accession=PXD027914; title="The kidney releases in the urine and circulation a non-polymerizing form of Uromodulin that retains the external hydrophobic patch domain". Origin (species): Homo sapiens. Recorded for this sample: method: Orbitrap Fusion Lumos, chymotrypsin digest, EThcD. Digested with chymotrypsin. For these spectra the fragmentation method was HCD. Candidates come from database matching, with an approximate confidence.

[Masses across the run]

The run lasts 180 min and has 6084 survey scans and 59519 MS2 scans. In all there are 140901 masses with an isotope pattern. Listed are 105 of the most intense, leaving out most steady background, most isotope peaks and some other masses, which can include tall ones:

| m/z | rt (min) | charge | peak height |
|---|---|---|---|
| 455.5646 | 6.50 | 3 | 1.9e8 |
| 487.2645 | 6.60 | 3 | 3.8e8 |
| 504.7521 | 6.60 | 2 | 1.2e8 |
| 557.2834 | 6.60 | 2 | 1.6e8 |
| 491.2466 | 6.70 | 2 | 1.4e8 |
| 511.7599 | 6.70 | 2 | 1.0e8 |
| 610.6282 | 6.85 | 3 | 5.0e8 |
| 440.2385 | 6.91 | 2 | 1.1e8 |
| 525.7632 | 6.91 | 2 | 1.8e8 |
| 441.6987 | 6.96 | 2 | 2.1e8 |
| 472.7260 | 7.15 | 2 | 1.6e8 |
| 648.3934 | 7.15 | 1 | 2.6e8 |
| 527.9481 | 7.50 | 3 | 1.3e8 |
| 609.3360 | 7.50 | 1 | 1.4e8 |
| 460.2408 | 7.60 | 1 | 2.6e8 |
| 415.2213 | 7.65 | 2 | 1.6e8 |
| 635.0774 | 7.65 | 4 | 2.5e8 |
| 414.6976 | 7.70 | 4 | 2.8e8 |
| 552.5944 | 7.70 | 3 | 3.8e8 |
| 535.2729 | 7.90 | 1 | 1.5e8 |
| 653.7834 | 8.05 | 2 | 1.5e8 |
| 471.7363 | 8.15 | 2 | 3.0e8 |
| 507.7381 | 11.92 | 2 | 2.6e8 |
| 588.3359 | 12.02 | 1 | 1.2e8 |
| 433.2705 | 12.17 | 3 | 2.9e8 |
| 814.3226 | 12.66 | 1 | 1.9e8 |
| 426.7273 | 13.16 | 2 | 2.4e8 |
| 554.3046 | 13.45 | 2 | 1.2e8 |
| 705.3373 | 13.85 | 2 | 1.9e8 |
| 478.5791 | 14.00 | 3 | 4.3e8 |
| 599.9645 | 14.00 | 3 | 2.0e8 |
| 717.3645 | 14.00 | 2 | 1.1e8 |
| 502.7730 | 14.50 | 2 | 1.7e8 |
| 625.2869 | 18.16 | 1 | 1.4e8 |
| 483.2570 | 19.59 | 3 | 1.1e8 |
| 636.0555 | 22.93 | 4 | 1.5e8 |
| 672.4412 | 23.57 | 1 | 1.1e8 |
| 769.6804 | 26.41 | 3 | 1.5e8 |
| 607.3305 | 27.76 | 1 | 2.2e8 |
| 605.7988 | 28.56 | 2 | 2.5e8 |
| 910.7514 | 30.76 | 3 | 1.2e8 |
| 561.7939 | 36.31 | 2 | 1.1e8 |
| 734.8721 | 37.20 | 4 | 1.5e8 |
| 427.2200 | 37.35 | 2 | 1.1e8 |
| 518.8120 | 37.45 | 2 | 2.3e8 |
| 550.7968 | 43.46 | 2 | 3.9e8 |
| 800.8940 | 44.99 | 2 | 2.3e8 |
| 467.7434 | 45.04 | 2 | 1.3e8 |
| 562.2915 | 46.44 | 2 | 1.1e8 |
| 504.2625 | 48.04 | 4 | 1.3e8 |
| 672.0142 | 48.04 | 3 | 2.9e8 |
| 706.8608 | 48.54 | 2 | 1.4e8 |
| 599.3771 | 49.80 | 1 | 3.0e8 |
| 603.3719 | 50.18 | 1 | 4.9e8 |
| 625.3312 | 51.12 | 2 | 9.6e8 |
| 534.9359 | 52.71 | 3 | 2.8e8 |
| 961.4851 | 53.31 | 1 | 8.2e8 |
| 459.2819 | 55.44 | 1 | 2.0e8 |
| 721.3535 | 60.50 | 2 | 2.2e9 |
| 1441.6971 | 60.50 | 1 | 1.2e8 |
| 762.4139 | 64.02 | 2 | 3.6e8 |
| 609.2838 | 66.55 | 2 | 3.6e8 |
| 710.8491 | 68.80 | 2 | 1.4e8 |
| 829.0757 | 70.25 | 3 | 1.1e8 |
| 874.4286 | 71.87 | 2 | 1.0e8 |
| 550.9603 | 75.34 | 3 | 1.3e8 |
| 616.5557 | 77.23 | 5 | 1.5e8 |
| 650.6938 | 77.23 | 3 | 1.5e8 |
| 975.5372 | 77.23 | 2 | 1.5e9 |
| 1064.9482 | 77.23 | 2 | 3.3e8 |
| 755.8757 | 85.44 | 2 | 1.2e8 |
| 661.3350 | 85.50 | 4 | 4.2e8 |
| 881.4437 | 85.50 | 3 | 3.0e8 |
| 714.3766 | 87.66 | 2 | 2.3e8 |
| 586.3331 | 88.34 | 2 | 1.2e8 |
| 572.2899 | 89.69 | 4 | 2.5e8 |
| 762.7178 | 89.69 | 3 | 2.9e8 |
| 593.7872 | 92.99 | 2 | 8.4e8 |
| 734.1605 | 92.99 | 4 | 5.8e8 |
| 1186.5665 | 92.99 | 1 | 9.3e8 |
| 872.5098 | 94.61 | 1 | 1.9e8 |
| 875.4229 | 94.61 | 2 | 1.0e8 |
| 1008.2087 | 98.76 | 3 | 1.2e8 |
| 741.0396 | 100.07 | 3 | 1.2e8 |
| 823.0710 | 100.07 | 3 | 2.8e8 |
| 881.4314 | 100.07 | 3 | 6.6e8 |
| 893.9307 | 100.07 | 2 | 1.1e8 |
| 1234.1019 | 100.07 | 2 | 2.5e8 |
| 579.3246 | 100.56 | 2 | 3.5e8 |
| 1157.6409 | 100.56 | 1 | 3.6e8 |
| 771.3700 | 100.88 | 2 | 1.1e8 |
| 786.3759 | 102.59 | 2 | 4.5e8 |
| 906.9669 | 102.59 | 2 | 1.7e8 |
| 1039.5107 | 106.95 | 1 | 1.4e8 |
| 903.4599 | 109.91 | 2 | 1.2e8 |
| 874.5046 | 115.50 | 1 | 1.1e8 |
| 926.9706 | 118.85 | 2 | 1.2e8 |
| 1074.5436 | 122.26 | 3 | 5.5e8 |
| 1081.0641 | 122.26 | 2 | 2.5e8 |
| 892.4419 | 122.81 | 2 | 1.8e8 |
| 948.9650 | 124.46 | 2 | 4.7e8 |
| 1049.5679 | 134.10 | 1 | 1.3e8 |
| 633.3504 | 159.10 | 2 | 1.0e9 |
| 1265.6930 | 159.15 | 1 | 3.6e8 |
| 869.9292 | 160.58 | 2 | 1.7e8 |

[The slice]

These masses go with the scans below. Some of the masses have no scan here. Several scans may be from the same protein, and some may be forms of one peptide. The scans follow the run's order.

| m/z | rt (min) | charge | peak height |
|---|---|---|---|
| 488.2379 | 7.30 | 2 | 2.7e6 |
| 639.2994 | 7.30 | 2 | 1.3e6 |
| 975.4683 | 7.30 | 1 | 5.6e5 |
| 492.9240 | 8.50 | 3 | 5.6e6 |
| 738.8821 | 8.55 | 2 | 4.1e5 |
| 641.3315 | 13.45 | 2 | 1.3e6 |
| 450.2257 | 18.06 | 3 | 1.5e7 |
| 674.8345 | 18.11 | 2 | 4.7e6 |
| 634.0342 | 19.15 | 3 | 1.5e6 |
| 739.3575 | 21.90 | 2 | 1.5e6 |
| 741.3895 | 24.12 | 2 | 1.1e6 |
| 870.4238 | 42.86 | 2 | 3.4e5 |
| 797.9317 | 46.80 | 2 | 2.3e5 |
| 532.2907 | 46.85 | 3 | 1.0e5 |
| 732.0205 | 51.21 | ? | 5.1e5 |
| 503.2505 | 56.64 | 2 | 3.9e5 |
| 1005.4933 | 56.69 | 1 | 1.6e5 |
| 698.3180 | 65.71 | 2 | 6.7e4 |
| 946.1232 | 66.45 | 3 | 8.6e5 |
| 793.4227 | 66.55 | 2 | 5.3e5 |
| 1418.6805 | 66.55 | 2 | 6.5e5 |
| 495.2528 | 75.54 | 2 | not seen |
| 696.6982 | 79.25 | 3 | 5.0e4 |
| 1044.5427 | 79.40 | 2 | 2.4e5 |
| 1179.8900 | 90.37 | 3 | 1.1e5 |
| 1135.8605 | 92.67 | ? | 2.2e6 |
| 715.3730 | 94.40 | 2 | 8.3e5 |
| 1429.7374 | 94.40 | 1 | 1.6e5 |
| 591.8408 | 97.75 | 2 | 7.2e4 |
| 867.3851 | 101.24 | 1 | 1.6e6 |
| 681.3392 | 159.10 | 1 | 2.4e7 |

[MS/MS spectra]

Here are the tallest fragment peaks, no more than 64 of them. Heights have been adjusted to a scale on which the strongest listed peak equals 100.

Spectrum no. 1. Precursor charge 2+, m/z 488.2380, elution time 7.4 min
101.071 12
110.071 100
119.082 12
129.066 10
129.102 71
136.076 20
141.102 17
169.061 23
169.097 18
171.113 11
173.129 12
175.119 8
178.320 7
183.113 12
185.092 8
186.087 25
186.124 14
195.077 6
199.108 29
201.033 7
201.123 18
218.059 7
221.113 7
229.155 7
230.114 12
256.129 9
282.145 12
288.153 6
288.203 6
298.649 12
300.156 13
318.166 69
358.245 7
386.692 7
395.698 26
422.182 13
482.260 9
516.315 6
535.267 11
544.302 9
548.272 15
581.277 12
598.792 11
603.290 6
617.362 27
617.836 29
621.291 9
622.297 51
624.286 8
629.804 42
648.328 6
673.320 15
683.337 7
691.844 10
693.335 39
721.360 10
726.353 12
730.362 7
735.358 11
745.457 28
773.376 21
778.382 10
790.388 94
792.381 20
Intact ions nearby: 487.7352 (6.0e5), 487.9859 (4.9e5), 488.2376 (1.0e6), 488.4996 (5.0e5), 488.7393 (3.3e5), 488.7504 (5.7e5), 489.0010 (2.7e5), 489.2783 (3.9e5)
Fragment ions: {"y1 +R": 175.12, "y3 +SC[+57.0215]": 422.18, "y4 +I": 535.27, "y5 +S": 622.30, "y6 +A": 693.34, "y7 +P": 790.39, "y7++": 395.70, "b2 +GQ": 186.09, "y7-H2O++": 386.69, "b2-NH3": 169.06, "internal-PAS": 256.13, "internal-SIS": 288.15, "Q immonium": 101.07}
First choice: GQPASISC[+57.0215]R
ID confidence: almost certain, 99%
Source protein: Immunoglobulin kappa variable 2-30 (IGKV2-30, P06310) (or a close relative)

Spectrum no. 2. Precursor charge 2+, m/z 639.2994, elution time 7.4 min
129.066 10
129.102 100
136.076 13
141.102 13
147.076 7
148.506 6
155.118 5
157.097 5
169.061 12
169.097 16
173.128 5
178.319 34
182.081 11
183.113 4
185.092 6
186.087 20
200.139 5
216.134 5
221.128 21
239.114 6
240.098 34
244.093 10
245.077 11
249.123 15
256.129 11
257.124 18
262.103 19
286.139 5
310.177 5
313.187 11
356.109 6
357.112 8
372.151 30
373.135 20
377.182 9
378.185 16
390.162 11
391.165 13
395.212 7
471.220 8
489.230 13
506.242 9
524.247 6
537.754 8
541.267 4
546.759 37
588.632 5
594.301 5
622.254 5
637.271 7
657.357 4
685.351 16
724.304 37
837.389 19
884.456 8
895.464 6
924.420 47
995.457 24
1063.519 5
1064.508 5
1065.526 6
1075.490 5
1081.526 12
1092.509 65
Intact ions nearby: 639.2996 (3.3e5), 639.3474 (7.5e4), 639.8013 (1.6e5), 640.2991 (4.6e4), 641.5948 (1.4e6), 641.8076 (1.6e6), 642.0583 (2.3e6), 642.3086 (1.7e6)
Compared with scan 1, the neutral mass is about 302.12 Da heavier. The two peak together, so the shorter may have broken off the longer in the ion source. Shared peaks include scan 1's b2. Moved by the same mass: that scan's y3 to 724.30 (y6 here), y4 to 837.39 (y7 here), y5 to 924.42 (y8 here), y6 to 995.46 (y9 here), y7 to 1092.51 (y10 here).
Fragment ions: {"y1 +Q": 147.08, "y5": 637.27, "y6 +S": 724.30, "y7 +I": 837.39, "y8 +S": 924.42, "y9 +A": 995.46, "y10 +P": 1092.51, "y10++": 546.76, "b2 +GQ": 186.09, "y1-H2O": 129.07, "y9-H2O++": 489.23, "y10-NH3": 1075.49, "y10-H2O++": 537.75, "b2-NH3": 169.06, "internal-PAS": 256.13}
First choice: GQPASISC[+57.0215]RSSQ
ID confidence: almost certain, 99%
Source protein: Immunoglobulin kappa variable 2-30 (IGKV2-30, P06310) (or a close relative)

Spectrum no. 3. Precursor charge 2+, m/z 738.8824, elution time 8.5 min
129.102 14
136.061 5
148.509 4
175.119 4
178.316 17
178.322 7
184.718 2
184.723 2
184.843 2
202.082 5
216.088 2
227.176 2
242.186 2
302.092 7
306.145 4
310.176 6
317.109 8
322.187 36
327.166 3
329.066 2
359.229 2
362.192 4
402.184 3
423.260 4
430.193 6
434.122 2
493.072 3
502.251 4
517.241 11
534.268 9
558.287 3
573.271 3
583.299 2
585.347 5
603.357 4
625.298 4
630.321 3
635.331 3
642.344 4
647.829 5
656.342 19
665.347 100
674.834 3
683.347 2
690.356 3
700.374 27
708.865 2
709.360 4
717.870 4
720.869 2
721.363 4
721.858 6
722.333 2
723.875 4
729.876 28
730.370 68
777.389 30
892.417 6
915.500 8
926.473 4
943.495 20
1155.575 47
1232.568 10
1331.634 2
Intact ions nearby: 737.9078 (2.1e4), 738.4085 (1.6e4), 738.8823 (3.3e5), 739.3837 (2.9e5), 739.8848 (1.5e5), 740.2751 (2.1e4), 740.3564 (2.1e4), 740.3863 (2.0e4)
Fragment ions: {"y2 +RF": 322.19, "y4 +PD": 534.27, "y6 +GV": 690.36, "y7 +S": 777.39, "y8 +D": 892.42, "y11++ +SNR": 625.30, "y12++ +V": 674.83, "b5": 585.35, "b6 +D": 700.37, "b9 +SGV": 943.50, "b11 +PD": 1155.58, "b12++ +R": 656.34, "y4-NH3": 517.24, "y10-NH3++": 573.27, "y11-NH3": 1232.57, "y12-NH3": 1331.63, "b6-NH3": 683.35, "b9-NH3": 926.47, "b12-NH3++": 647.83, "a9": 915.50, "p-H2O++": 729.88, "p-NH3++": 730.37, "internal-SN": 202.08}
First choice: KVSNRDSGVPDRF
ID confidence: almost certain, 99%
Source protein: Immunoglobulin kappa variable 2-30 (IGKV2-30, P06310)

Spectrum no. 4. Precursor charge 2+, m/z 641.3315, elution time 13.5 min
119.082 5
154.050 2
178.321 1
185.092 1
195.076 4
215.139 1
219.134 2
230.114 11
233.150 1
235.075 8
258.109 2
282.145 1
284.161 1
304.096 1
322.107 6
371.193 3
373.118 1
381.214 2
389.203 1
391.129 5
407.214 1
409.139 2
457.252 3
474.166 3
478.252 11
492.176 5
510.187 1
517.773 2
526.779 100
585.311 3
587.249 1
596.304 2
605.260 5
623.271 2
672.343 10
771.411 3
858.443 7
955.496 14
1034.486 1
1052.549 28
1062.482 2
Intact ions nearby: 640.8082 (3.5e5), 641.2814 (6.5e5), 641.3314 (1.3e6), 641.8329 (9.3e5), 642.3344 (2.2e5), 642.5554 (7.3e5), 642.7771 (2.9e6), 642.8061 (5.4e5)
Fragment ions: {"y4": 457.25, "y6 +GA": 585.31, "y7 +S": 672.34, "y8 +V": 771.41, "y9 +S": 858.44, "y10 +P": 955.50, "y10++": 478.25, "y11 +P": 1052.55, "y11++": 526.78, "b2 +TQ": 230.11, "y11-H2O++": 517.77, "internal-PS": 185.09, "internal-PPS": 282.15, "internal-PSV": 284.16, "internal-PSVS": 371.19, "internal-PPSV": 381.21}
First choice: TQPPSVSGAPGQR
ID confidence: almost certain, 99%
Source protein: Immunoglobulin lambda variable 1-40 (IGLV1-40, P01703) (or a close relative)

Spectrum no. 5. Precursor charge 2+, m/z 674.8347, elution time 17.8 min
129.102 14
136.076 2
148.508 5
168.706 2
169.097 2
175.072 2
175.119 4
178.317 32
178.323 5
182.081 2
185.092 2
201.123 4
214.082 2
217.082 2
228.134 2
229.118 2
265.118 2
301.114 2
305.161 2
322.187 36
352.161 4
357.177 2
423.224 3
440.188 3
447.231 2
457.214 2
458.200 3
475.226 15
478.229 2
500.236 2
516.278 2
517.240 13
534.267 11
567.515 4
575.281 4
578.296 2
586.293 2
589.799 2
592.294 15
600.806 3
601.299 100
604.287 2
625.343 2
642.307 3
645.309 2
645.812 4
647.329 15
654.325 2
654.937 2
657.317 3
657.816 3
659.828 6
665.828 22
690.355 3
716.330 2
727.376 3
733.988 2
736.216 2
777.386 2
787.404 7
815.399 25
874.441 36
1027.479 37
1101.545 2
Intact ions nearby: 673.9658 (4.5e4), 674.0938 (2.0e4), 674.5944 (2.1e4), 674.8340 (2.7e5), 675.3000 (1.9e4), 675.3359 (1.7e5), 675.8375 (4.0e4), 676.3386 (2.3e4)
Compared with scan 3, this peptide measures about 128.10 Da lighter. Recurring here: scan 3's y2, y4, y6 and y7. Shifted by that mass, divided by the ion's charge: scan 3's b9 to 815.40 (b8 here), b11 to 1027.48 (b10 here), b12++ to 592.29 (b11++ here).
Fragment ions: {"y2 +RF": 322.19, "y4 +PD": 534.27, "y6 +GV": 690.36, "y7 +S": 777.39, "b7": 716.33, "b8 +V": 815.40, "b10 +PD": 1027.48, "b11++ +R": 592.29, "y2-NH3": 305.16, "y4-NH3": 517.24, "b2-H2O": 169.10, "a8": 787.40, "p-H2O++": 665.83}
First choice: VSNRDSGVPDRF
ID confidence: almost certain, 99%
Source protein: Immunoglobulin kappa variable 2-30 (IGKV2-30, P06310)

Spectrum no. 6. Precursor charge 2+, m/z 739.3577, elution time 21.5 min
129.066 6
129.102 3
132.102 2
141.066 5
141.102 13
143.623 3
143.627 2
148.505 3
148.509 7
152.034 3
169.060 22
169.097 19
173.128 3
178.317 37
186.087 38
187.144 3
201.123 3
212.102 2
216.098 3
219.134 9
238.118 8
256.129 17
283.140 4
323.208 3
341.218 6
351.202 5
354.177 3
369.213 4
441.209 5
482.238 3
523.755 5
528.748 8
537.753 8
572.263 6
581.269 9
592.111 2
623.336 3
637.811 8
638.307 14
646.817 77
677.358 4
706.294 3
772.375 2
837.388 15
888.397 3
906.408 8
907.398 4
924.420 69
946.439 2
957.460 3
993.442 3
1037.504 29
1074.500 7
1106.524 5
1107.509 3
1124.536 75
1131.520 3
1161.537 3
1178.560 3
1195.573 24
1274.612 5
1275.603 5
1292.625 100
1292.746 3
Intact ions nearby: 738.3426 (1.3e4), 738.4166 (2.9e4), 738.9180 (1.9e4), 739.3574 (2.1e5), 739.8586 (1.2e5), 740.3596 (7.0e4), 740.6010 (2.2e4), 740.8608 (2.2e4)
Relative to scan 2, this peptide measures about 200.12 Da heavier. Recurring here: scan 2's b2. Shifted by that mass: that scan's y5 to 837.39 (y7 here), y6 to 924.42 (y8 here), y7 to 1037.50 (y9 here), y8 to 1124.54 (y10 here), y9 to 1195.57 (y11 here).
Fragment ions: {"y1 +L": 132.10, "y2 +S": 219.13, "y6": 677.36, "y7 +C[+57.0215]": 837.39, "y8 +S": 924.42, "y9 +I": 1037.50, "y10 +S": 1124.54, "y11 +A": 1195.57, "y12 +P": 1292.63, "y12++": 646.82, "b2 +GQ": 186.09, "b3 +P": 283.14, "b4 +A": 354.18, "b5 +S": 441.21, "b9": 957.46, "b11 +SS": 1131.52, "y2-H2O": 201.12, "y8-H2O": 906.41, "y8-NH3": 907.40, "y10-H2O": 1106.52, "y10-NH3": 1107.51, "y12-H2O": 1274.61, "y12-NH3": 1275.60, "y12-H2O++": 637.81, "y12-NH3++": 638.31, "b2-NH3": 169.06, "internal-PA-CO": 141.10, "internal-PA": 169.10, "internal-SQ": 216.10, "internal-PAS-H2O": 238.12, "internal-PAS": 256.13, "internal-PASI": 369.21}
First choice: GQPASISC[+57.0215]RSSQSL
ID confidence: almost certain, 99%
Source protein: Immunoglobulin kappa variable 2-30 (IGKV2-30, P06310) (or a close relative)

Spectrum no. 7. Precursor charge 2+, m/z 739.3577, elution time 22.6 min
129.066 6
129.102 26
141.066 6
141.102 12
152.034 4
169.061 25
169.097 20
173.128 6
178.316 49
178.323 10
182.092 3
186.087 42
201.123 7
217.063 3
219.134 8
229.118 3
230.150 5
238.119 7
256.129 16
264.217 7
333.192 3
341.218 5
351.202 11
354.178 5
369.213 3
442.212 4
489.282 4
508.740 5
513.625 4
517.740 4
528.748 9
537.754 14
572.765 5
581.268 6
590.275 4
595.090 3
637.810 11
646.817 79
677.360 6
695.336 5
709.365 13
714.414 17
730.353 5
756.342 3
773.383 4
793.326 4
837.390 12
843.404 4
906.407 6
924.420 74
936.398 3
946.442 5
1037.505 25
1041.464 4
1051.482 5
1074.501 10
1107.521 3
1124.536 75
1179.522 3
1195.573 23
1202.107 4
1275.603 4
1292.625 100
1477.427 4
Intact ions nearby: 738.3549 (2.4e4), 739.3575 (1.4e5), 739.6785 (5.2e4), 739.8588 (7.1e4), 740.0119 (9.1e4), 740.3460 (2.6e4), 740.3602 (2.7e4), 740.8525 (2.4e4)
The same precursor as scan 6. The peaks in common include scan 6's y6, y7, y8, y9, y10, y11, y12 and y12++.
Fragment ions: {"y2 +SL": 219.13, "y6": 677.36, "y7 +C[+57.0215]": 837.39, "y8 +S": 924.42, "y9 +I": 1037.51, "y10 +S": 1124.54, "y11 +A": 1195.57, "y12 +P": 1292.63, "y12++": 646.82, "b2 +GQ": 186.09, "b4 +PA": 354.18, "y2-H2O": 201.12, "y8-H2O": 906.41, "y12-NH3": 1275.60, "y12-H2O++": 637.81, "b2-NH3": 169.06, "p-H2O++": 730.35, "internal-PA-CO": 141.10, "internal-PA": 169.10, "internal-PAS-H2O": 238.12, "internal-PAS": 256.13, "internal-PASI": 369.21}
First choice: GQPASISC[+57.0215]RSSQSL
ID confidence: almost certain, 99%
Source protein: Immunoglobulin kappa variable 2-30 (IGKV2-30, P06310) (or a close relative)

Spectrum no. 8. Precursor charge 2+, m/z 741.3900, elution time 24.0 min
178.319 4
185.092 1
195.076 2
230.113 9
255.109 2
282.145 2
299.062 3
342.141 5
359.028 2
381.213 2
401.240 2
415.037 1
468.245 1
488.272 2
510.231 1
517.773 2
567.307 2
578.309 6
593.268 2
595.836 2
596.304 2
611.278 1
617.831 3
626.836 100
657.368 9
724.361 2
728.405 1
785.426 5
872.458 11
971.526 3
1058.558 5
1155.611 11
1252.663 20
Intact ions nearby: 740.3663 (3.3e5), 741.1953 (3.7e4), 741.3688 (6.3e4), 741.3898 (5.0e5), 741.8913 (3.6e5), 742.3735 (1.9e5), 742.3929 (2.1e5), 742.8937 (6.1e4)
Relative to scan 4, the neutral mass is about 200.12 Da heavier. Shared peaks include scan 4's b2. Moved by the same mass: scan 4's y4 to 657.37 (y6 here), y6 to 785.43 (y8 here), y7 to 872.46 (y9 here), y8 to 971.53 (y10 here), y9 to 1058.56 (y11 here).
Fragment ions: {"y6": 657.37, "y7 +A": 728.41, "y8 +G": 785.43, "y9 +S": 872.46, "y10 +V": 971.53, "y11 +S": 1058.56, "y12 +P": 1155.61, "y12++": 578.31, "y13 +P": 1252.66, "y13++": 626.84, "b2 +TQ": 230.11, "y13-H2O++": 617.83, "internal-PS": 185.09, "internal-PPS": 282.15, "internal-PPSV": 381.21, "internal-PPSVS": 468.25}
First choice: TQPPSVSGAPGQRVT
ID confidence: almost certain, 99%
Source protein: Immunoglobulin lambda variable 1-40 (IGLV1-40, P01703) (or a close relative)

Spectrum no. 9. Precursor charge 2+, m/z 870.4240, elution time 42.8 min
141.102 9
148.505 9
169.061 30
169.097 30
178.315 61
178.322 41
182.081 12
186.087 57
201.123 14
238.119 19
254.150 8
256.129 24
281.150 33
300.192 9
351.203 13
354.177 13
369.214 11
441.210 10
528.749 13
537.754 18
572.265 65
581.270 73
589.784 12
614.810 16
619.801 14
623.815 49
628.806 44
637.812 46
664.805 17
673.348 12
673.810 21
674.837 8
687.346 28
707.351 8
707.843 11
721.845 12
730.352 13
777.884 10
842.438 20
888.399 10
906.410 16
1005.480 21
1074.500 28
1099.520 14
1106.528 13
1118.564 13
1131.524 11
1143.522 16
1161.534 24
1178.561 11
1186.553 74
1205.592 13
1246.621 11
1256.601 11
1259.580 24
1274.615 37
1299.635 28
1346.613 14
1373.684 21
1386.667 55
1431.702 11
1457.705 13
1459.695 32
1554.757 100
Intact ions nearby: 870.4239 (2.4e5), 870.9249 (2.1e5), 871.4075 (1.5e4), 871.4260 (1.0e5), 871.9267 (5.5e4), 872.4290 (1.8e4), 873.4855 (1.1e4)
Against scan 6, this peptide measures about 262.13 Da heavier. Recurring here: that scan's b2, b4, b5 and b11. Moved by the same mass: that scan's y7 to 1099.52 (y9 here), y8 to 1186.55 (y10 here), y9 to 1299.64 (y11 here), y10 to 1386.67 (y12 here), y11 to 1457.71 (y13 here).
Fragment ions: {"y1 +Y": 182.08, "y2 +V": 281.15, "y9": 1099.52, "y10 +S": 1186.55, "y11 +I": 1299.64, "y12 +S": 1386.67, "y13 +A": 1457.71, "y14 +P": 1554.76, "y14++": 777.88, "b2 +GQ": 186.09, "b4 +PA": 354.18, "b5 +S": 441.21, "b11": 1131.52, "b12 +Q": 1259.58, "b13 +S": 1346.61, "b13++": 673.81, "b14 +L": 1459.70, "b14++": 730.35, "b2-NH3": 169.06, "b13-H2O++": 664.81, "b14-NH3++": 721.85, "a14": 1431.70, "internal-PAS-H2O": 238.12, "internal-PAS": 256.13, "internal-SLV": 300.19, "internal-PASI": 369.21}
First choice: GQPASISC[+57.0215]RSSQSLVY
ID confidence: almost certain, 99%
Source protein: Immunoglobulin kappa variable 2-30 (IGKV2-30, P06310) (or a close relative)

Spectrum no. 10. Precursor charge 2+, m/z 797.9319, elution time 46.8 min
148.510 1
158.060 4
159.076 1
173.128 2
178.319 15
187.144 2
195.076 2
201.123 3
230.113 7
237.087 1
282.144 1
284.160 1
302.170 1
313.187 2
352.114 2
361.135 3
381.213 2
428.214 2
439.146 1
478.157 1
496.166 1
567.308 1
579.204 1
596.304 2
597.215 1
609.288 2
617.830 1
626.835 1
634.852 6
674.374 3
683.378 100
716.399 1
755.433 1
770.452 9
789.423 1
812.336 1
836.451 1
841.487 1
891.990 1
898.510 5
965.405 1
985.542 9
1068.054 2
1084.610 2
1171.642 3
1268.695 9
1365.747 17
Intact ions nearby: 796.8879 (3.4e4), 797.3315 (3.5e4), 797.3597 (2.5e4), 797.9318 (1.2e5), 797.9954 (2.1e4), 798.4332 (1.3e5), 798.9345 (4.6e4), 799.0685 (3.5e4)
Compared with scan 8, the neutral mass is about 113.08 Da heavier. The peaks in common include scan 8's b2. Shifted by that mass: that scan's y6 to 770.45 (y7 here), y7 to 841.49 (y8 here), y8 to 898.51 (y9 here), y9 to 985.54 (y10 here), y10 to 1084.61 (y11 here).
Fragment ions: {"y7": 770.45, "y8 +A": 841.49, "y9 +G": 898.51, "y10 +S": 985.54, "y11 +V": 1084.61, "y12 +S": 1171.64, "y13 +P": 1268.70, "y13++": 634.85, "y14 +P": 1365.75, "y14++": 683.38, "b2 +TQ": 230.11, "y14-H2O++": 674.37, "p-NH3++": 789.42, "internal-VT-CO": 173.13, "internal-VT": 201.12, "internal-PPS": 282.14, "internal-PSV": 284.16, "internal-PPSV": 381.21, "internal-PSVSG": 428.21}
First choice: TQPPSVSGAPGQRVTI
ID confidence: almost certain, 99%
Source protein: Immunoglobulin lambda variable 1-40 (IGLV1-40, P01703) (or a close relative)

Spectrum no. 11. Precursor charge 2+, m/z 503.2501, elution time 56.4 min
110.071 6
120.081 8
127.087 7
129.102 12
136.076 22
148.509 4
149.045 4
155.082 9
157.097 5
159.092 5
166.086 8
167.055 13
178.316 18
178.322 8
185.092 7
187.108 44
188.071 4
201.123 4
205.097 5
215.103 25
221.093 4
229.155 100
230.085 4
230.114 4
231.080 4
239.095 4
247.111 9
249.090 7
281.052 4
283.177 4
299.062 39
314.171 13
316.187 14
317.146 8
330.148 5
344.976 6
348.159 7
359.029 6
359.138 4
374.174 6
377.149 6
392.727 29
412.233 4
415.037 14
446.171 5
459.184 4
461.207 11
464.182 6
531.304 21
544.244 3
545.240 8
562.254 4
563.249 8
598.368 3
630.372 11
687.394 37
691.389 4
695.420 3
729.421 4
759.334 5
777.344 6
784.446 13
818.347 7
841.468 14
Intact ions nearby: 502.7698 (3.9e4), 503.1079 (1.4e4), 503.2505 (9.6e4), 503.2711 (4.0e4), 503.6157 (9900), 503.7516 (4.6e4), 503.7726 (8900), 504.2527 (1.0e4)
Fragment ions: {"y2 +PL": 229.16, "y3 +S": 316.19, "b2 +DV": 215.10, "b3 +V": 314.17, "b4 +M[+15.9949]": 461.21, "b5 +T": 562.25, "b7 +QS": 777.34, "b5-H2O": 544.24, "b7-H2O": 759.33, "a2": 187.11, "internal-TQS": 317.15, "internal-VM[+15.9949]T-H2O": 330.15, "internal-VM[+15.9949]T": 348.16, "internal-M[+15.9949]TQ-H2O": 359.14, "internal-M[+15.9949]TQ": 377.15, "internal-M[+15.9949]TQS": 464.18}
First choice: DVVM[+15.9949]TQSPL
ID confidence: almost certain, 99%
Source protein: Immunoglobulin kappa variable 2-30 (IGKV2-30, P06310) (or a close relative)

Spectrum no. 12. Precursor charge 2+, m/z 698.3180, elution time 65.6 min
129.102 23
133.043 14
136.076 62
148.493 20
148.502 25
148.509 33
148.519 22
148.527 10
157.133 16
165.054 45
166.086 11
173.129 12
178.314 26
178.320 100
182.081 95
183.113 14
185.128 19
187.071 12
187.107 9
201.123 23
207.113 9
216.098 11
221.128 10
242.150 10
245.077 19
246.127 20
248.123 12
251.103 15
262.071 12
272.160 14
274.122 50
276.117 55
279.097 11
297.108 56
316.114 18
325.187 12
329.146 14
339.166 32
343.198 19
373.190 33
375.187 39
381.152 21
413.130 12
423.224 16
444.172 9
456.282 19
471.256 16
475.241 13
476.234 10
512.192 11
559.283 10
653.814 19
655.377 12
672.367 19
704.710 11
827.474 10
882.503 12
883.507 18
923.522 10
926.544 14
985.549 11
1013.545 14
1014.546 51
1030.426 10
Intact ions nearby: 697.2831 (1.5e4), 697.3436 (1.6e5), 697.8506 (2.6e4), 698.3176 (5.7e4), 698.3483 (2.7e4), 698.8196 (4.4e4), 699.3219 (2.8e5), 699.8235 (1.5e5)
Fragment ions: {"y1 +Y": 182.08, "y2 +D": 297.11, "b2 +AI": 185.13, "b4 +TG": 343.20, "b5 +L": 456.28, "b7 +QA": 655.38, "y2-H2O": 279.10, "b4-H2O": 325.19, "a2": 157.13, "internal-ITG": 272.16, "internal-AED": 316.11, "internal-QAE": 329.15, "internal-QAED": 444.17, "Y immonium": 136.08}
First choice: AITGLQAEDEADY
ID confidence: almost certain, 99%
Source protein: Immunoglobulin lambda variable 1-40 (IGLV1-40, P01703)

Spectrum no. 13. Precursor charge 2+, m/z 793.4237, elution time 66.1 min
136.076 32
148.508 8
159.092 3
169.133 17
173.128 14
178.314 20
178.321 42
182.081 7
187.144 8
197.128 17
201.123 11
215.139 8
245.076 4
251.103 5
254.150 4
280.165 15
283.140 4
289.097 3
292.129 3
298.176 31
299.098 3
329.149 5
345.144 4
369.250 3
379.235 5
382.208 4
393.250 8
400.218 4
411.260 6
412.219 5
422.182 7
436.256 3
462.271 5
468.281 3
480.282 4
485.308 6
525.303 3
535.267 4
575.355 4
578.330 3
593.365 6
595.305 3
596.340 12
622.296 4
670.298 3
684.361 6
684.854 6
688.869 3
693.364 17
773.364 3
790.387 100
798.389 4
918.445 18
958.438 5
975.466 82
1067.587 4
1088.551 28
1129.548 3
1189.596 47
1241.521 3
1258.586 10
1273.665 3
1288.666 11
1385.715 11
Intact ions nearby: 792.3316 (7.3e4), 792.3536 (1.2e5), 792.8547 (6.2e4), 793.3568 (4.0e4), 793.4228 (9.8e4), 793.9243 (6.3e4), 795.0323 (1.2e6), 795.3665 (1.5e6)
Compared with scan 1, this peptide measures about 610.37 Da heavier. The peaks in common include scan 1's y3, y4, y5 and y7.
Fragment ions: {"y3 +SC[+57.0215]R": 422.18, "y4 +I": 535.27, "y5 +S": 622.30, "y7 +PA": 790.39, "y8 +Q": 918.45, "y9 +G": 975.47, "y10 +L": 1088.55, "y11 +T": 1189.60, "y11++": 595.31, "y12 +V": 1288.67, "y13 +P": 1385.72, "y13++": 693.36, "b2 +SL": 201.12, "b3 +P": 298.18, "y7-NH3": 773.36, "y9-NH3": 958.44, "y13-H2O++": 684.36, "y13-NH3++": 684.85, "b3-H2O": 280.17, "b4-H2O": 379.24, "b5-H2O": 480.28, "b6-H2O": 593.37, "a2": 173.13, "internal-PV-CO": 169.13, "internal-TL-CO": 187.14, "internal-PV": 197.13, "internal-TL": 215.14, "internal-GQP": 283.14, "internal-TLGQ": 400.22, "internal-LPVT": 411.26, "internal-PVTLG": 468.28, "internal-PVTLGQ": 596.34}
First choice: SLPVTLGQPASISC[+57.0215]R
ID confidence: almost certain, 99%
Source protein: Immunoglobulin kappa variable 2-30 (IGKV2-30, P06310) (or a close relative)

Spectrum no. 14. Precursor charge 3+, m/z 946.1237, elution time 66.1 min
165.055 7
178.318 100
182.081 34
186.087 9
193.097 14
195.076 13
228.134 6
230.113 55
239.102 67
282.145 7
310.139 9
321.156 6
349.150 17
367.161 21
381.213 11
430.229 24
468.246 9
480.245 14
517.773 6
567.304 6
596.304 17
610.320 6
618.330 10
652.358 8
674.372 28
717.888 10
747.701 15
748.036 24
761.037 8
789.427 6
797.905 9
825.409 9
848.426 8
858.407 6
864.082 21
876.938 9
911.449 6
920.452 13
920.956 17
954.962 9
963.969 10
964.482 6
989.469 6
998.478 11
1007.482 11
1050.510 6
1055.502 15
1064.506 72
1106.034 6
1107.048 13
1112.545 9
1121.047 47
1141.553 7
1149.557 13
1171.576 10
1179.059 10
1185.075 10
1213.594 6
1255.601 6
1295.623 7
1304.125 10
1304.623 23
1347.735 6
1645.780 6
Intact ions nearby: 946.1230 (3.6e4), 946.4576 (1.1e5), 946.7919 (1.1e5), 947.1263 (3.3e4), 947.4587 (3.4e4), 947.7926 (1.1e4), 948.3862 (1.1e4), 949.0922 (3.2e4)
Compared with scan 10, this peptide measures about 1241.50 Da heavier. Shared peaks include scan 10's b2. Shifted by that mass, divided by the ion's charge: that scan's y13++ to 1255.60 (y26++ here), y14++ to 1304.13 (y27++ here).
Fragment ions: {"y1 +Y": 182.08, "y2 +G": 239.10, "y3 +A": 310.14, "y4 +G": 367.16, "y5 +I": 480.25, "y26++": 1255.60, "y27++ +P": 1304.13, "b2 +TQ": 230.11, "b6": 610.32, "b9 +SGA": 825.41, "b24++": 1179.06, "y4-H2O": 349.15, "y27-NH3++": 1295.62, "internal-GAG": 186.09, "internal-PPS": 282.15, "internal-PPSV": 381.21, "internal-PPSVS": 468.25, "y27++ iso1": 1304.62}
First choice: TQPPSVSGAPGQRVTISC[+57.0215]TGSSSNIGAGY
ID confidence: highly likely, 90%
Source protein: Immunoglobulin lambda variable 1-40 (IGLV1-40, P01703) (or a close relative)

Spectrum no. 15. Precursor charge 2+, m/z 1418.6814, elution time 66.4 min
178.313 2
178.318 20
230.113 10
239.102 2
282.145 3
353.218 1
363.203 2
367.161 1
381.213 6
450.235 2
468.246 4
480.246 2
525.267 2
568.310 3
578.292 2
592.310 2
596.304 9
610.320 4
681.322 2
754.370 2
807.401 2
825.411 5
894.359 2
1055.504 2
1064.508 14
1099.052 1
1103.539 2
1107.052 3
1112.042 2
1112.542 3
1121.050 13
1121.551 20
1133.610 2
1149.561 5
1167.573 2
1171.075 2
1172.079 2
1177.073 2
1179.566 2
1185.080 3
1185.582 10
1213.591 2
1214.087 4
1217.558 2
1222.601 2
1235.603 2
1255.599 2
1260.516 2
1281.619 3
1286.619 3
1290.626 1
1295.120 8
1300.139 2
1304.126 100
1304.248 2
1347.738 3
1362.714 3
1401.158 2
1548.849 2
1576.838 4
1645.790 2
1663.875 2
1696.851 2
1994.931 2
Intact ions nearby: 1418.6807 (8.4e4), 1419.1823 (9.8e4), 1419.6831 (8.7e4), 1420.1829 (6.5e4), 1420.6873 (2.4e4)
Same neutral mass as scan 14, in a different charge state and at about the same time. The peaks in common include scan 14's b2, b6, b9, y2, y4, y5, y26++ and y27++.
Fragment ions: {"y2 +GY": 239.10, "y4 +GA": 367.16, "y5 +I": 480.25, "y7 +SN": 681.32, "y13": 1260.52, "y26++": 1255.60, "y27++ +P": 1304.13, "b2 +TQ": 230.11, "b6": 610.32, "b8 +SG": 754.37, "b9 +A": 825.41, "b14": 1362.71, "b16 +TI": 1576.84, "b17 +S": 1663.88, "b25++": 1235.60, "y20-NH3": 1994.93, "y27-H2O++": 1295.12, "b6-H2O": 592.31, "b9-H2O": 807.40, "b27-H2O++": 1290.63, "a16": 1548.85, "internal-PPS": 282.15, "internal-PPSV": 381.21, "internal-PPSVS": 468.25, "internal-PPSVSG": 525.27}
First choice: TQPPSVSGAPGQRVTISC[+57.0215]TGSSSNIGAGY
ID confidence: highly likely, 90%
Source protein: Immunoglobulin lambda variable 1-40 (IGLV1-40, P01703) (or a close relative)

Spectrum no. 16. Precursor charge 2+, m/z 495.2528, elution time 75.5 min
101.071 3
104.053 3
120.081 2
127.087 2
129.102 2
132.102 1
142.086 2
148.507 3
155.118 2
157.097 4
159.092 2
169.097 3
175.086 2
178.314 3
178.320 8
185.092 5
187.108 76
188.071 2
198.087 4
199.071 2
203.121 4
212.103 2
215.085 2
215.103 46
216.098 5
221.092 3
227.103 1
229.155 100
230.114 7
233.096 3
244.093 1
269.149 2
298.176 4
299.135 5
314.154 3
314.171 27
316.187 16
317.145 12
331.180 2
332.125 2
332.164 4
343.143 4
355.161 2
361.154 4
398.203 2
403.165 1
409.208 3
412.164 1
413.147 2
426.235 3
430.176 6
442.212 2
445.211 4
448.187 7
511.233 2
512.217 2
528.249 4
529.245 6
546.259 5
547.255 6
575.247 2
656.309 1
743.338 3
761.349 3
Compared with scan 11, this peptide measures about 15.99 Da lighter. Recurring here: scan 11's b2, b3, y2 and y3. Shifted by that mass: scan 11's b4 to 445.21, b5 to 546.26, b7 to 761.35.
Fragment ions: {"y1 +L": 132.10, "y2 +P": 229.16, "y3 +S": 316.19, "b2 +DV": 215.10, "b3 +V": 314.17, "b4 +M": 445.21, "b5 +T": 546.26, "b7 +QS": 761.35, "y3-H2O": 298.18, "y4-H2O": 426.24, "b5-H2O": 528.25, "b6-H2O": 656.31, "b7-H2O": 743.34, "a2": 187.11, "internal-SP-CO": 157.10, "internal-SP": 185.09, "internal-QS-H2O": 198.09, "internal-TQ-H2O": 212.10, "internal-MT-H2O": 215.09, "internal-QS": 216.10, "internal-TQ": 230.11, "internal-MT": 233.10, "internal-TQS-H2O": 299.14, "internal-VMT-H2O": 314.15, "internal-TQS": 317.15, "internal-VMT": 332.16, "internal-MTQ-H2O": 343.14, "internal-MTQ": 361.15, "internal-MTQS": 448.19, "Q immonium": 101.07, "M immonium": 104.05}
First choice: DVVMTQSPL
ID confidence: almost certain, 99%
Source protein: Immunoglobulin kappa variable 2-30 (IGKV2-30, P06310) (or a close relative)

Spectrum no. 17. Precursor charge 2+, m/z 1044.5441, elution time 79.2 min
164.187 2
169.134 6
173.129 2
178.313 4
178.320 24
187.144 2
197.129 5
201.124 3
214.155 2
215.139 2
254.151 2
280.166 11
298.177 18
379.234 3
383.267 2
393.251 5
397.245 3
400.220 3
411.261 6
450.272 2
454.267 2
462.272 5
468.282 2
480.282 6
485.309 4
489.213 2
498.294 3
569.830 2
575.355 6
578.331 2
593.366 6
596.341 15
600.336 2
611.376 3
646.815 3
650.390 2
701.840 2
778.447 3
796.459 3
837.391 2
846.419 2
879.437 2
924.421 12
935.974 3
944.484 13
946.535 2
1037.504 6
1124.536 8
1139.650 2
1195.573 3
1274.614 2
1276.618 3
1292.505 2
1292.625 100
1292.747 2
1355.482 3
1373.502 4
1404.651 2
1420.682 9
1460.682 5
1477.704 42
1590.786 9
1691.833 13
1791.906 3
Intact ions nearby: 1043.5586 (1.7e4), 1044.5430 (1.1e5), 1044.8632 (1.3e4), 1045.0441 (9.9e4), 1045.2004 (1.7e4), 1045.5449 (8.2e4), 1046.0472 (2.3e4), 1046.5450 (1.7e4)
Compared with scan 13, this peptide measures about 502.24 Da heavier. The peaks in common include scan 13's b2 and b3. Moved by the same mass: scan 13's y3 to 924.42 (y8 here), y4 to 1037.50 (y9 here), y5 to 1124.54 (y10 here), y7 to 1292.63 (y12 here), y8 to 1420.68 (y13 here).
Fragment ions: {"y7": 837.39, "y8 +S": 924.42, "y9 +I": 1037.50, "y10 +S": 1124.54, "y11 +A": 1195.57, "y12 +P": 1292.63, "y12++": 646.82, "y13 +Q": 1420.68, "y14 +G": 1477.70, "y15 +L": 1590.79, "y16 +T": 1691.83, "y16++": 846.42, "y18++ +PV": 944.48, "b2 +SL": 201.12, "b3 +P": 298.18, "b4 +V": 397.25, "b5 +T": 498.29, "b6 +L": 611.38, "b8 +GQ": 796.46, "y12-H2O": 1274.61, "y13-H2O++": 701.84, "y14-NH3": 1460.68, "y18-NH3++": 935.97, "b3-H2O": 280.17, "b4-H2O": 379.23, "b5-H2O": 480.28, "b6-H2O": 593.37, "b7-H2O": 650.39, "b8-H2O": 778.45, "b10-H2O": 946.54, "a2": 173.13, "internal-PV-CO": 169.13, "internal-TL-CO": 187.14, "internal-PV": 197.13, "internal-TL": 215.14, "internal-TLGQ": 400.22, "internal-LPVT": 411.26, "internal-PVTLG": 468.28, "internal-PVTLGQ": 596.34}
First choice: SLPVTLGQPASISC[+57.0215]RSSQSL
ID confidence: almost certain, 99%
Source protein: Immunoglobulin kappa variable 2-30 (IGKV2-30, P06310) (or a close relative)

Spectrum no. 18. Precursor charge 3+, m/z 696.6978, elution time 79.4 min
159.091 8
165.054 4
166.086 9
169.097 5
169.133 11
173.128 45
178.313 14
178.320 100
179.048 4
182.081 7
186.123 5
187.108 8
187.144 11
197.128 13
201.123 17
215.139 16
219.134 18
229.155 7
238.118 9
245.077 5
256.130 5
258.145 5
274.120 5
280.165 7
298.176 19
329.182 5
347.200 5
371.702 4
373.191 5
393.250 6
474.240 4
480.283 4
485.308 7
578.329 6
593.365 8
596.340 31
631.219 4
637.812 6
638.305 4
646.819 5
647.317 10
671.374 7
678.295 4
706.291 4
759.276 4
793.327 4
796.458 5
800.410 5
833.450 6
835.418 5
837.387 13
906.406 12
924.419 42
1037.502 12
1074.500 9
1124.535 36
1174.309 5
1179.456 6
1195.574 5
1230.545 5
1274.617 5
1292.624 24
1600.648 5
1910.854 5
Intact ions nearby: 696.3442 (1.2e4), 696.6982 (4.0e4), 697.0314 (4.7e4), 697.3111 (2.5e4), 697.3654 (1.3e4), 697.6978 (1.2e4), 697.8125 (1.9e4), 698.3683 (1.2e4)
Same neutral mass as scan 17, in a different charge state and at about the same time. Recurring here: that scan's b8, y7, y8, y9, y10, y11, y12 and y12++.
Fragment ions: {"y2 +SL": 219.13, "y7": 837.39, "y8 +S": 924.42, "y9 +I": 1037.50, "y10 +S": 1124.54, "y11 +A": 1195.57, "y12 +P": 1292.62, "y12++": 646.82, "b2 +SL": 201.12, "b3 +P": 298.18, "b8": 796.46, "y3-H2O": 329.18, "y8-H2O": 906.41, "y12-H2O": 1274.62, "y12-H2O++": 637.81, "y12-NH3++": 638.31, "b3-H2O": 280.17, "b5-H2O": 480.28, "b6-H2O": 593.37, "a2": 173.13, "internal-PA": 169.10, "internal-PV-CO": 169.13, "internal-TL-CO": 187.14, "internal-PV": 197.13, "internal-TL": 215.14, "internal-PAS-H2O": 238.12, "internal-PAS": 256.13, "internal-PVTLGQ": 596.34}
First choice: SLPVTLGQPASISC[+57.0215]RSSQSL
ID confidence: highly likely, 90%
Source protein: Immunoglobulin kappa variable 2-30 (IGKV2-30, P06310) (or a close relative)

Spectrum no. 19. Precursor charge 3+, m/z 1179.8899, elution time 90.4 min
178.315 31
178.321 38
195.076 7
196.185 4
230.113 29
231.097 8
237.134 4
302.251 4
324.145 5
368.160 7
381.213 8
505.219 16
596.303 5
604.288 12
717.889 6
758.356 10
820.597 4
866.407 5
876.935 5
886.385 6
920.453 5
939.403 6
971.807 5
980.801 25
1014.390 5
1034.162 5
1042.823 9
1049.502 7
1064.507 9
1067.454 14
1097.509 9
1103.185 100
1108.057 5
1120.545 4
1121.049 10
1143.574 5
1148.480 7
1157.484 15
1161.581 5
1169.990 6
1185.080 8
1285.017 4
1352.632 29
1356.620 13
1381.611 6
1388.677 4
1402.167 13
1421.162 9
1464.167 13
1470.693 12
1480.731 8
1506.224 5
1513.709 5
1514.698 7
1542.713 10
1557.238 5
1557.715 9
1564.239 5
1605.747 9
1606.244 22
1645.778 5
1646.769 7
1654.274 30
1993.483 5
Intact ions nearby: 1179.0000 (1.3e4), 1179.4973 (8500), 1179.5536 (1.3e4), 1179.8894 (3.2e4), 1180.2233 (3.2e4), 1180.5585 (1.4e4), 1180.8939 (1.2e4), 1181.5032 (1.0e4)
Fragment ions: {"y2 +WY": 368.16, "y3 +H": 505.22, "y4 +V": 604.29, "y7 +GYD": 939.40, "y9 +GA": 1067.45, "y12 +SNI": 1381.61, "y25++": 1356.62, "y28++ +SGA": 1464.17, "y29++ +V": 1513.71, "y30++ +S": 1557.24, "y31++ +P": 1605.75, "y32++ +P": 1654.27, "y32+++": 1103.19, "b2 +TQ": 230.11, "y32-NH3++": 1645.78, "internal-PPSV": 381.21, "y31++ iso1": 1606.24}
First choice: TQPPSVSGAPGQRVTISC[+57.0215]TGSSSNIGAGYDVHWY as its M+1 isotope
ID confidence: highly likely, 90%
Source protein: Immunoglobulin lambda variable 1-40 (IGLV1-40, P01703)

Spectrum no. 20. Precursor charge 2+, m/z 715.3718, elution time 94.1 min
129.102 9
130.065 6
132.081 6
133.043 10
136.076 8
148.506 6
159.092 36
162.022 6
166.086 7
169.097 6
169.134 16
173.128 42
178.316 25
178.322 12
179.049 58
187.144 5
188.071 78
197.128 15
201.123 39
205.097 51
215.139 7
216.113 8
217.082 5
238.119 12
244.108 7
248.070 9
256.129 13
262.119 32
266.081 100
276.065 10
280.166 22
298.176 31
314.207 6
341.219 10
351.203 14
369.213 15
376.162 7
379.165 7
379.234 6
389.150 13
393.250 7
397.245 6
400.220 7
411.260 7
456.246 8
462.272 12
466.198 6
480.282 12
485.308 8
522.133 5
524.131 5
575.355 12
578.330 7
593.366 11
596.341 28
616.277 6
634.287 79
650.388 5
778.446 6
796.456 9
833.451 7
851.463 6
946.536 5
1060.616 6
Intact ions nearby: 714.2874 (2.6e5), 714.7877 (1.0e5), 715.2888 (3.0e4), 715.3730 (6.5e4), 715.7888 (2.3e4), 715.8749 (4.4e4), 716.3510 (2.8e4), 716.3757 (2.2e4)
Against scan 13, the neutral mass is about 156.10 Da lighter. Shared peaks include that scan's b2 and b3. Moved by the same mass: scan 13's y3 to 266.08 (y2 here), y4 to 379.17 (y3 here), y5 to 466.20 (y4 here), y7 to 634.29 (y6 here).
Fragment ions: {"y1 +C[+57.0215]": 179.05, "y2 +S": 266.08, "y3 +I": 379.17, "y4 +S": 466.20, "y6 +PA": 634.29, "b2 +SL": 201.12, "b3 +P": 298.18, "b4 +V": 397.25, "b8": 796.46, "y2-H2O": 248.07, "y6-H2O": 616.28, "b3-H2O": 280.17, "b4-H2O": 379.23, "b5-H2O": 480.28, "b6-H2O": 593.37, "b7-H2O": 650.39, "b8-H2O": 778.45, "b10-H2O": 946.54, "a2": 173.13, "internal-PA": 169.10, "internal-PV-CO": 169.13, "internal-TL-CO": 187.14, "internal-PV": 197.13, "internal-TL": 215.14, "internal-PAS-H2O": 238.12, "internal-PAS": 256.13, "internal-VTL": 314.21, "internal-PASI": 369.21, "internal-TLGQ": 400.22, "internal-LPVT": 411.26, "internal-PASIS": 456.25, "internal-PVTLGQ": 596.34, "C(cam) immonium": 133.04}
First choice: SLPVTLGQPASISC[+57.0215]
ID confidence: almost certain, 99%
Source protein: Immunoglobulin kappa variable 2-30 (IGKV2-30, P06310) (or a close relative)

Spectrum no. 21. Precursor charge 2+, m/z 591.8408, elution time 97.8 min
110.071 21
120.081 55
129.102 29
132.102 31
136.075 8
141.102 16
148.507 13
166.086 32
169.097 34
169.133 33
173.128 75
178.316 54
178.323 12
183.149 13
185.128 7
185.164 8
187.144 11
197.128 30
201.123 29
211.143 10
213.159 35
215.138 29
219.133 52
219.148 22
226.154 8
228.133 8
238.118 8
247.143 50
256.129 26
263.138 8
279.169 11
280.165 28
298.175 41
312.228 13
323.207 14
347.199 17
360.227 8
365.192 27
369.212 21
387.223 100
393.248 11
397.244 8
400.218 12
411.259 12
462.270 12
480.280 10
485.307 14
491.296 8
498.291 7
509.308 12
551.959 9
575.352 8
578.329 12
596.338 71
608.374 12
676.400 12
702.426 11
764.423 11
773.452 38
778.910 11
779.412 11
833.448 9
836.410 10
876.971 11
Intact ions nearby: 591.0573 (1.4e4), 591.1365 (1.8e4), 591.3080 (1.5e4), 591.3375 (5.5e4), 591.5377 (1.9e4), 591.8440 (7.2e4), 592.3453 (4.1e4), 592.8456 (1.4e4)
Against scan 20, this peptide measures about 247.06 Da lighter. Shared peaks include that scan's b2, b3 and b4. Shifted by that mass: scan 20's y3 to 132.10 (y1 here), y4 to 219.13 (y2 here), y6 to 387.22 (y4 here).
Fragment ions: {"y1 +I": 132.10, "y2 +S": 219.13, "y4 +PA": 387.22, "b2 +SL": 201.12, "b3 +P": 298.18, "b4 +V": 397.24, "b5 +T": 498.29, "y4-H2O": 369.21, "b3-H2O": 280.17, "b5-H2O": 480.28, "a2": 173.13, "internal-PAS-H2O": 238.12, "internal-PAS": 256.13, "internal-TLGQ": 400.22, "internal-LPVT": 411.26, "internal-PVTLGQ": 596.34}
First choice: SLPVTLGQPASI
ID confidence: almost certain, 99%
Source protein: Immunoglobulin kappa variable 2-30 (IGKV2-30, P06310) (or a close relative)

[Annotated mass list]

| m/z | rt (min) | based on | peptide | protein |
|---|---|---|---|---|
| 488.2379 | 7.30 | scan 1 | GQPASISC[+57.0215]R | IGKV2-30 (or a close relative) |
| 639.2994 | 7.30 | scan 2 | GQPASISC[+57.0215]RSSQ | IGKV2-30 (or a close relative) |
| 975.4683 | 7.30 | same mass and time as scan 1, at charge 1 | GQPASISC[+57.0215]R | IGKV2-30 (or a close relative) |
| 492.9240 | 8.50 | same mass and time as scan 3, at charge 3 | KVSNRDSGVPDRF | IGKV2-30 |
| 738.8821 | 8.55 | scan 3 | KVSNRDSGVPDRF | IGKV2-30 |
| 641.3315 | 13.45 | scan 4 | TQPPSVSGAPGQR | IGLV1-40 (or a close relative) |
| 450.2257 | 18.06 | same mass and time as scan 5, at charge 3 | VSNRDSGVPDRF | IGKV2-30 |
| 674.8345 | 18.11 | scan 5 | VSNRDSGVPDRF | IGKV2-30 |
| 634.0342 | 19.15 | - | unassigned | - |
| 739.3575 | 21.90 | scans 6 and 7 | GQPASISC[+57.0215]RSSQSL | IGKV2-30 (or a close relative) |
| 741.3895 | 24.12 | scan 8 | TQPPSVSGAPGQRVT | IGLV1-40 (or a close relative) |
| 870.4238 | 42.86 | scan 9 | GQPASISC[+57.0215]RSSQSLVY | IGKV2-30 (or a close relative) |
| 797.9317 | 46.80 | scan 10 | TQPPSVSGAPGQRVTI | IGLV1-40 (or a close relative) |
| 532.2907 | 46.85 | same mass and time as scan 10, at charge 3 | TQPPSVSGAPGQRVTI | IGLV1-40 (or a close relative) |
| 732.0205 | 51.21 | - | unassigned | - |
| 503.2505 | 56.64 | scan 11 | DVVM[+15.9949]TQSPL | IGKV2-30 (or a close relative) |
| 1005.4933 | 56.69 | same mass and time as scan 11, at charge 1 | DVVM[+15.9949]TQSPL | IGKV2-30 (or a close relative) |
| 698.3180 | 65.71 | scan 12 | AITGLQAEDEADY | IGLV1-40 |
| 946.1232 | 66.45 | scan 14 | TQPPSVSGAPGQRVTISC[+57.0215]TGSSSNIGAGY | IGLV1-40 (or a close relative) |
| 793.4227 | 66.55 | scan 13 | SLPVTLGQPASISC[+57.0215]R | IGKV2-30 (or a close relative) |
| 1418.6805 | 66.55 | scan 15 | TQPPSVSGAPGQRVTISC[+57.0215]TGSSSNIGAGY | IGLV1-40 (or a close relative) |
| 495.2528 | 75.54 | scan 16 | DVVMTQSPL | IGKV2-30 (or a close relative) |
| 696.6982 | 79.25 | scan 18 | SLPVTLGQPASISC[+57.0215]RSSQSL | IGKV2-30 (or a close relative) |
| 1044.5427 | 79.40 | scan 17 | SLPVTLGQPASISC[+57.0215]RSSQSL | IGKV2-30 (or a close relative) |
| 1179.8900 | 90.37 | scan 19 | TQPPSVSGAPGQRVTISC[+57.0215]TGSSSNIGAGYDVHWY as its M+1 isotope | IGLV1-40 |
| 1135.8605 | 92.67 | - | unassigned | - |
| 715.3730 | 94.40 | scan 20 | SLPVTLGQPASISC[+57.0215] | IGKV2-30 (or a close relative) |
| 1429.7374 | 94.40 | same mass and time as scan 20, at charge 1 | SLPVTLGQPASISC[+57.0215] | IGKV2-30 (or a close relative) |
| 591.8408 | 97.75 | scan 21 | SLPVTLGQPASI | IGKV2-30 (or a close relative) |
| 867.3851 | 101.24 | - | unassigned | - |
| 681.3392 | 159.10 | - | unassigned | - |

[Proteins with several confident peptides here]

- Scans 1, 2, 3, 5, 6, 7, 9, 11, 13, 16, 17, 18, 20 and 21: 11 peptides of Immunoglobulin kappa variable 2-30 (IGKV2-30, P06310). These scans cover residues 21-51 and 75-87 of its 120 residues. 9 of the peptides could also come from a close relative.
- Scans 4, 8, 10, 12, 14, 15 and 19: 6 peptides of Immunoglobulin lambda variable 1-40 (IGLV1-40, P01703). These scans cover residues 24-57 and 95-107 of its 118 residues. 4 of the peptides could also come from a close relative.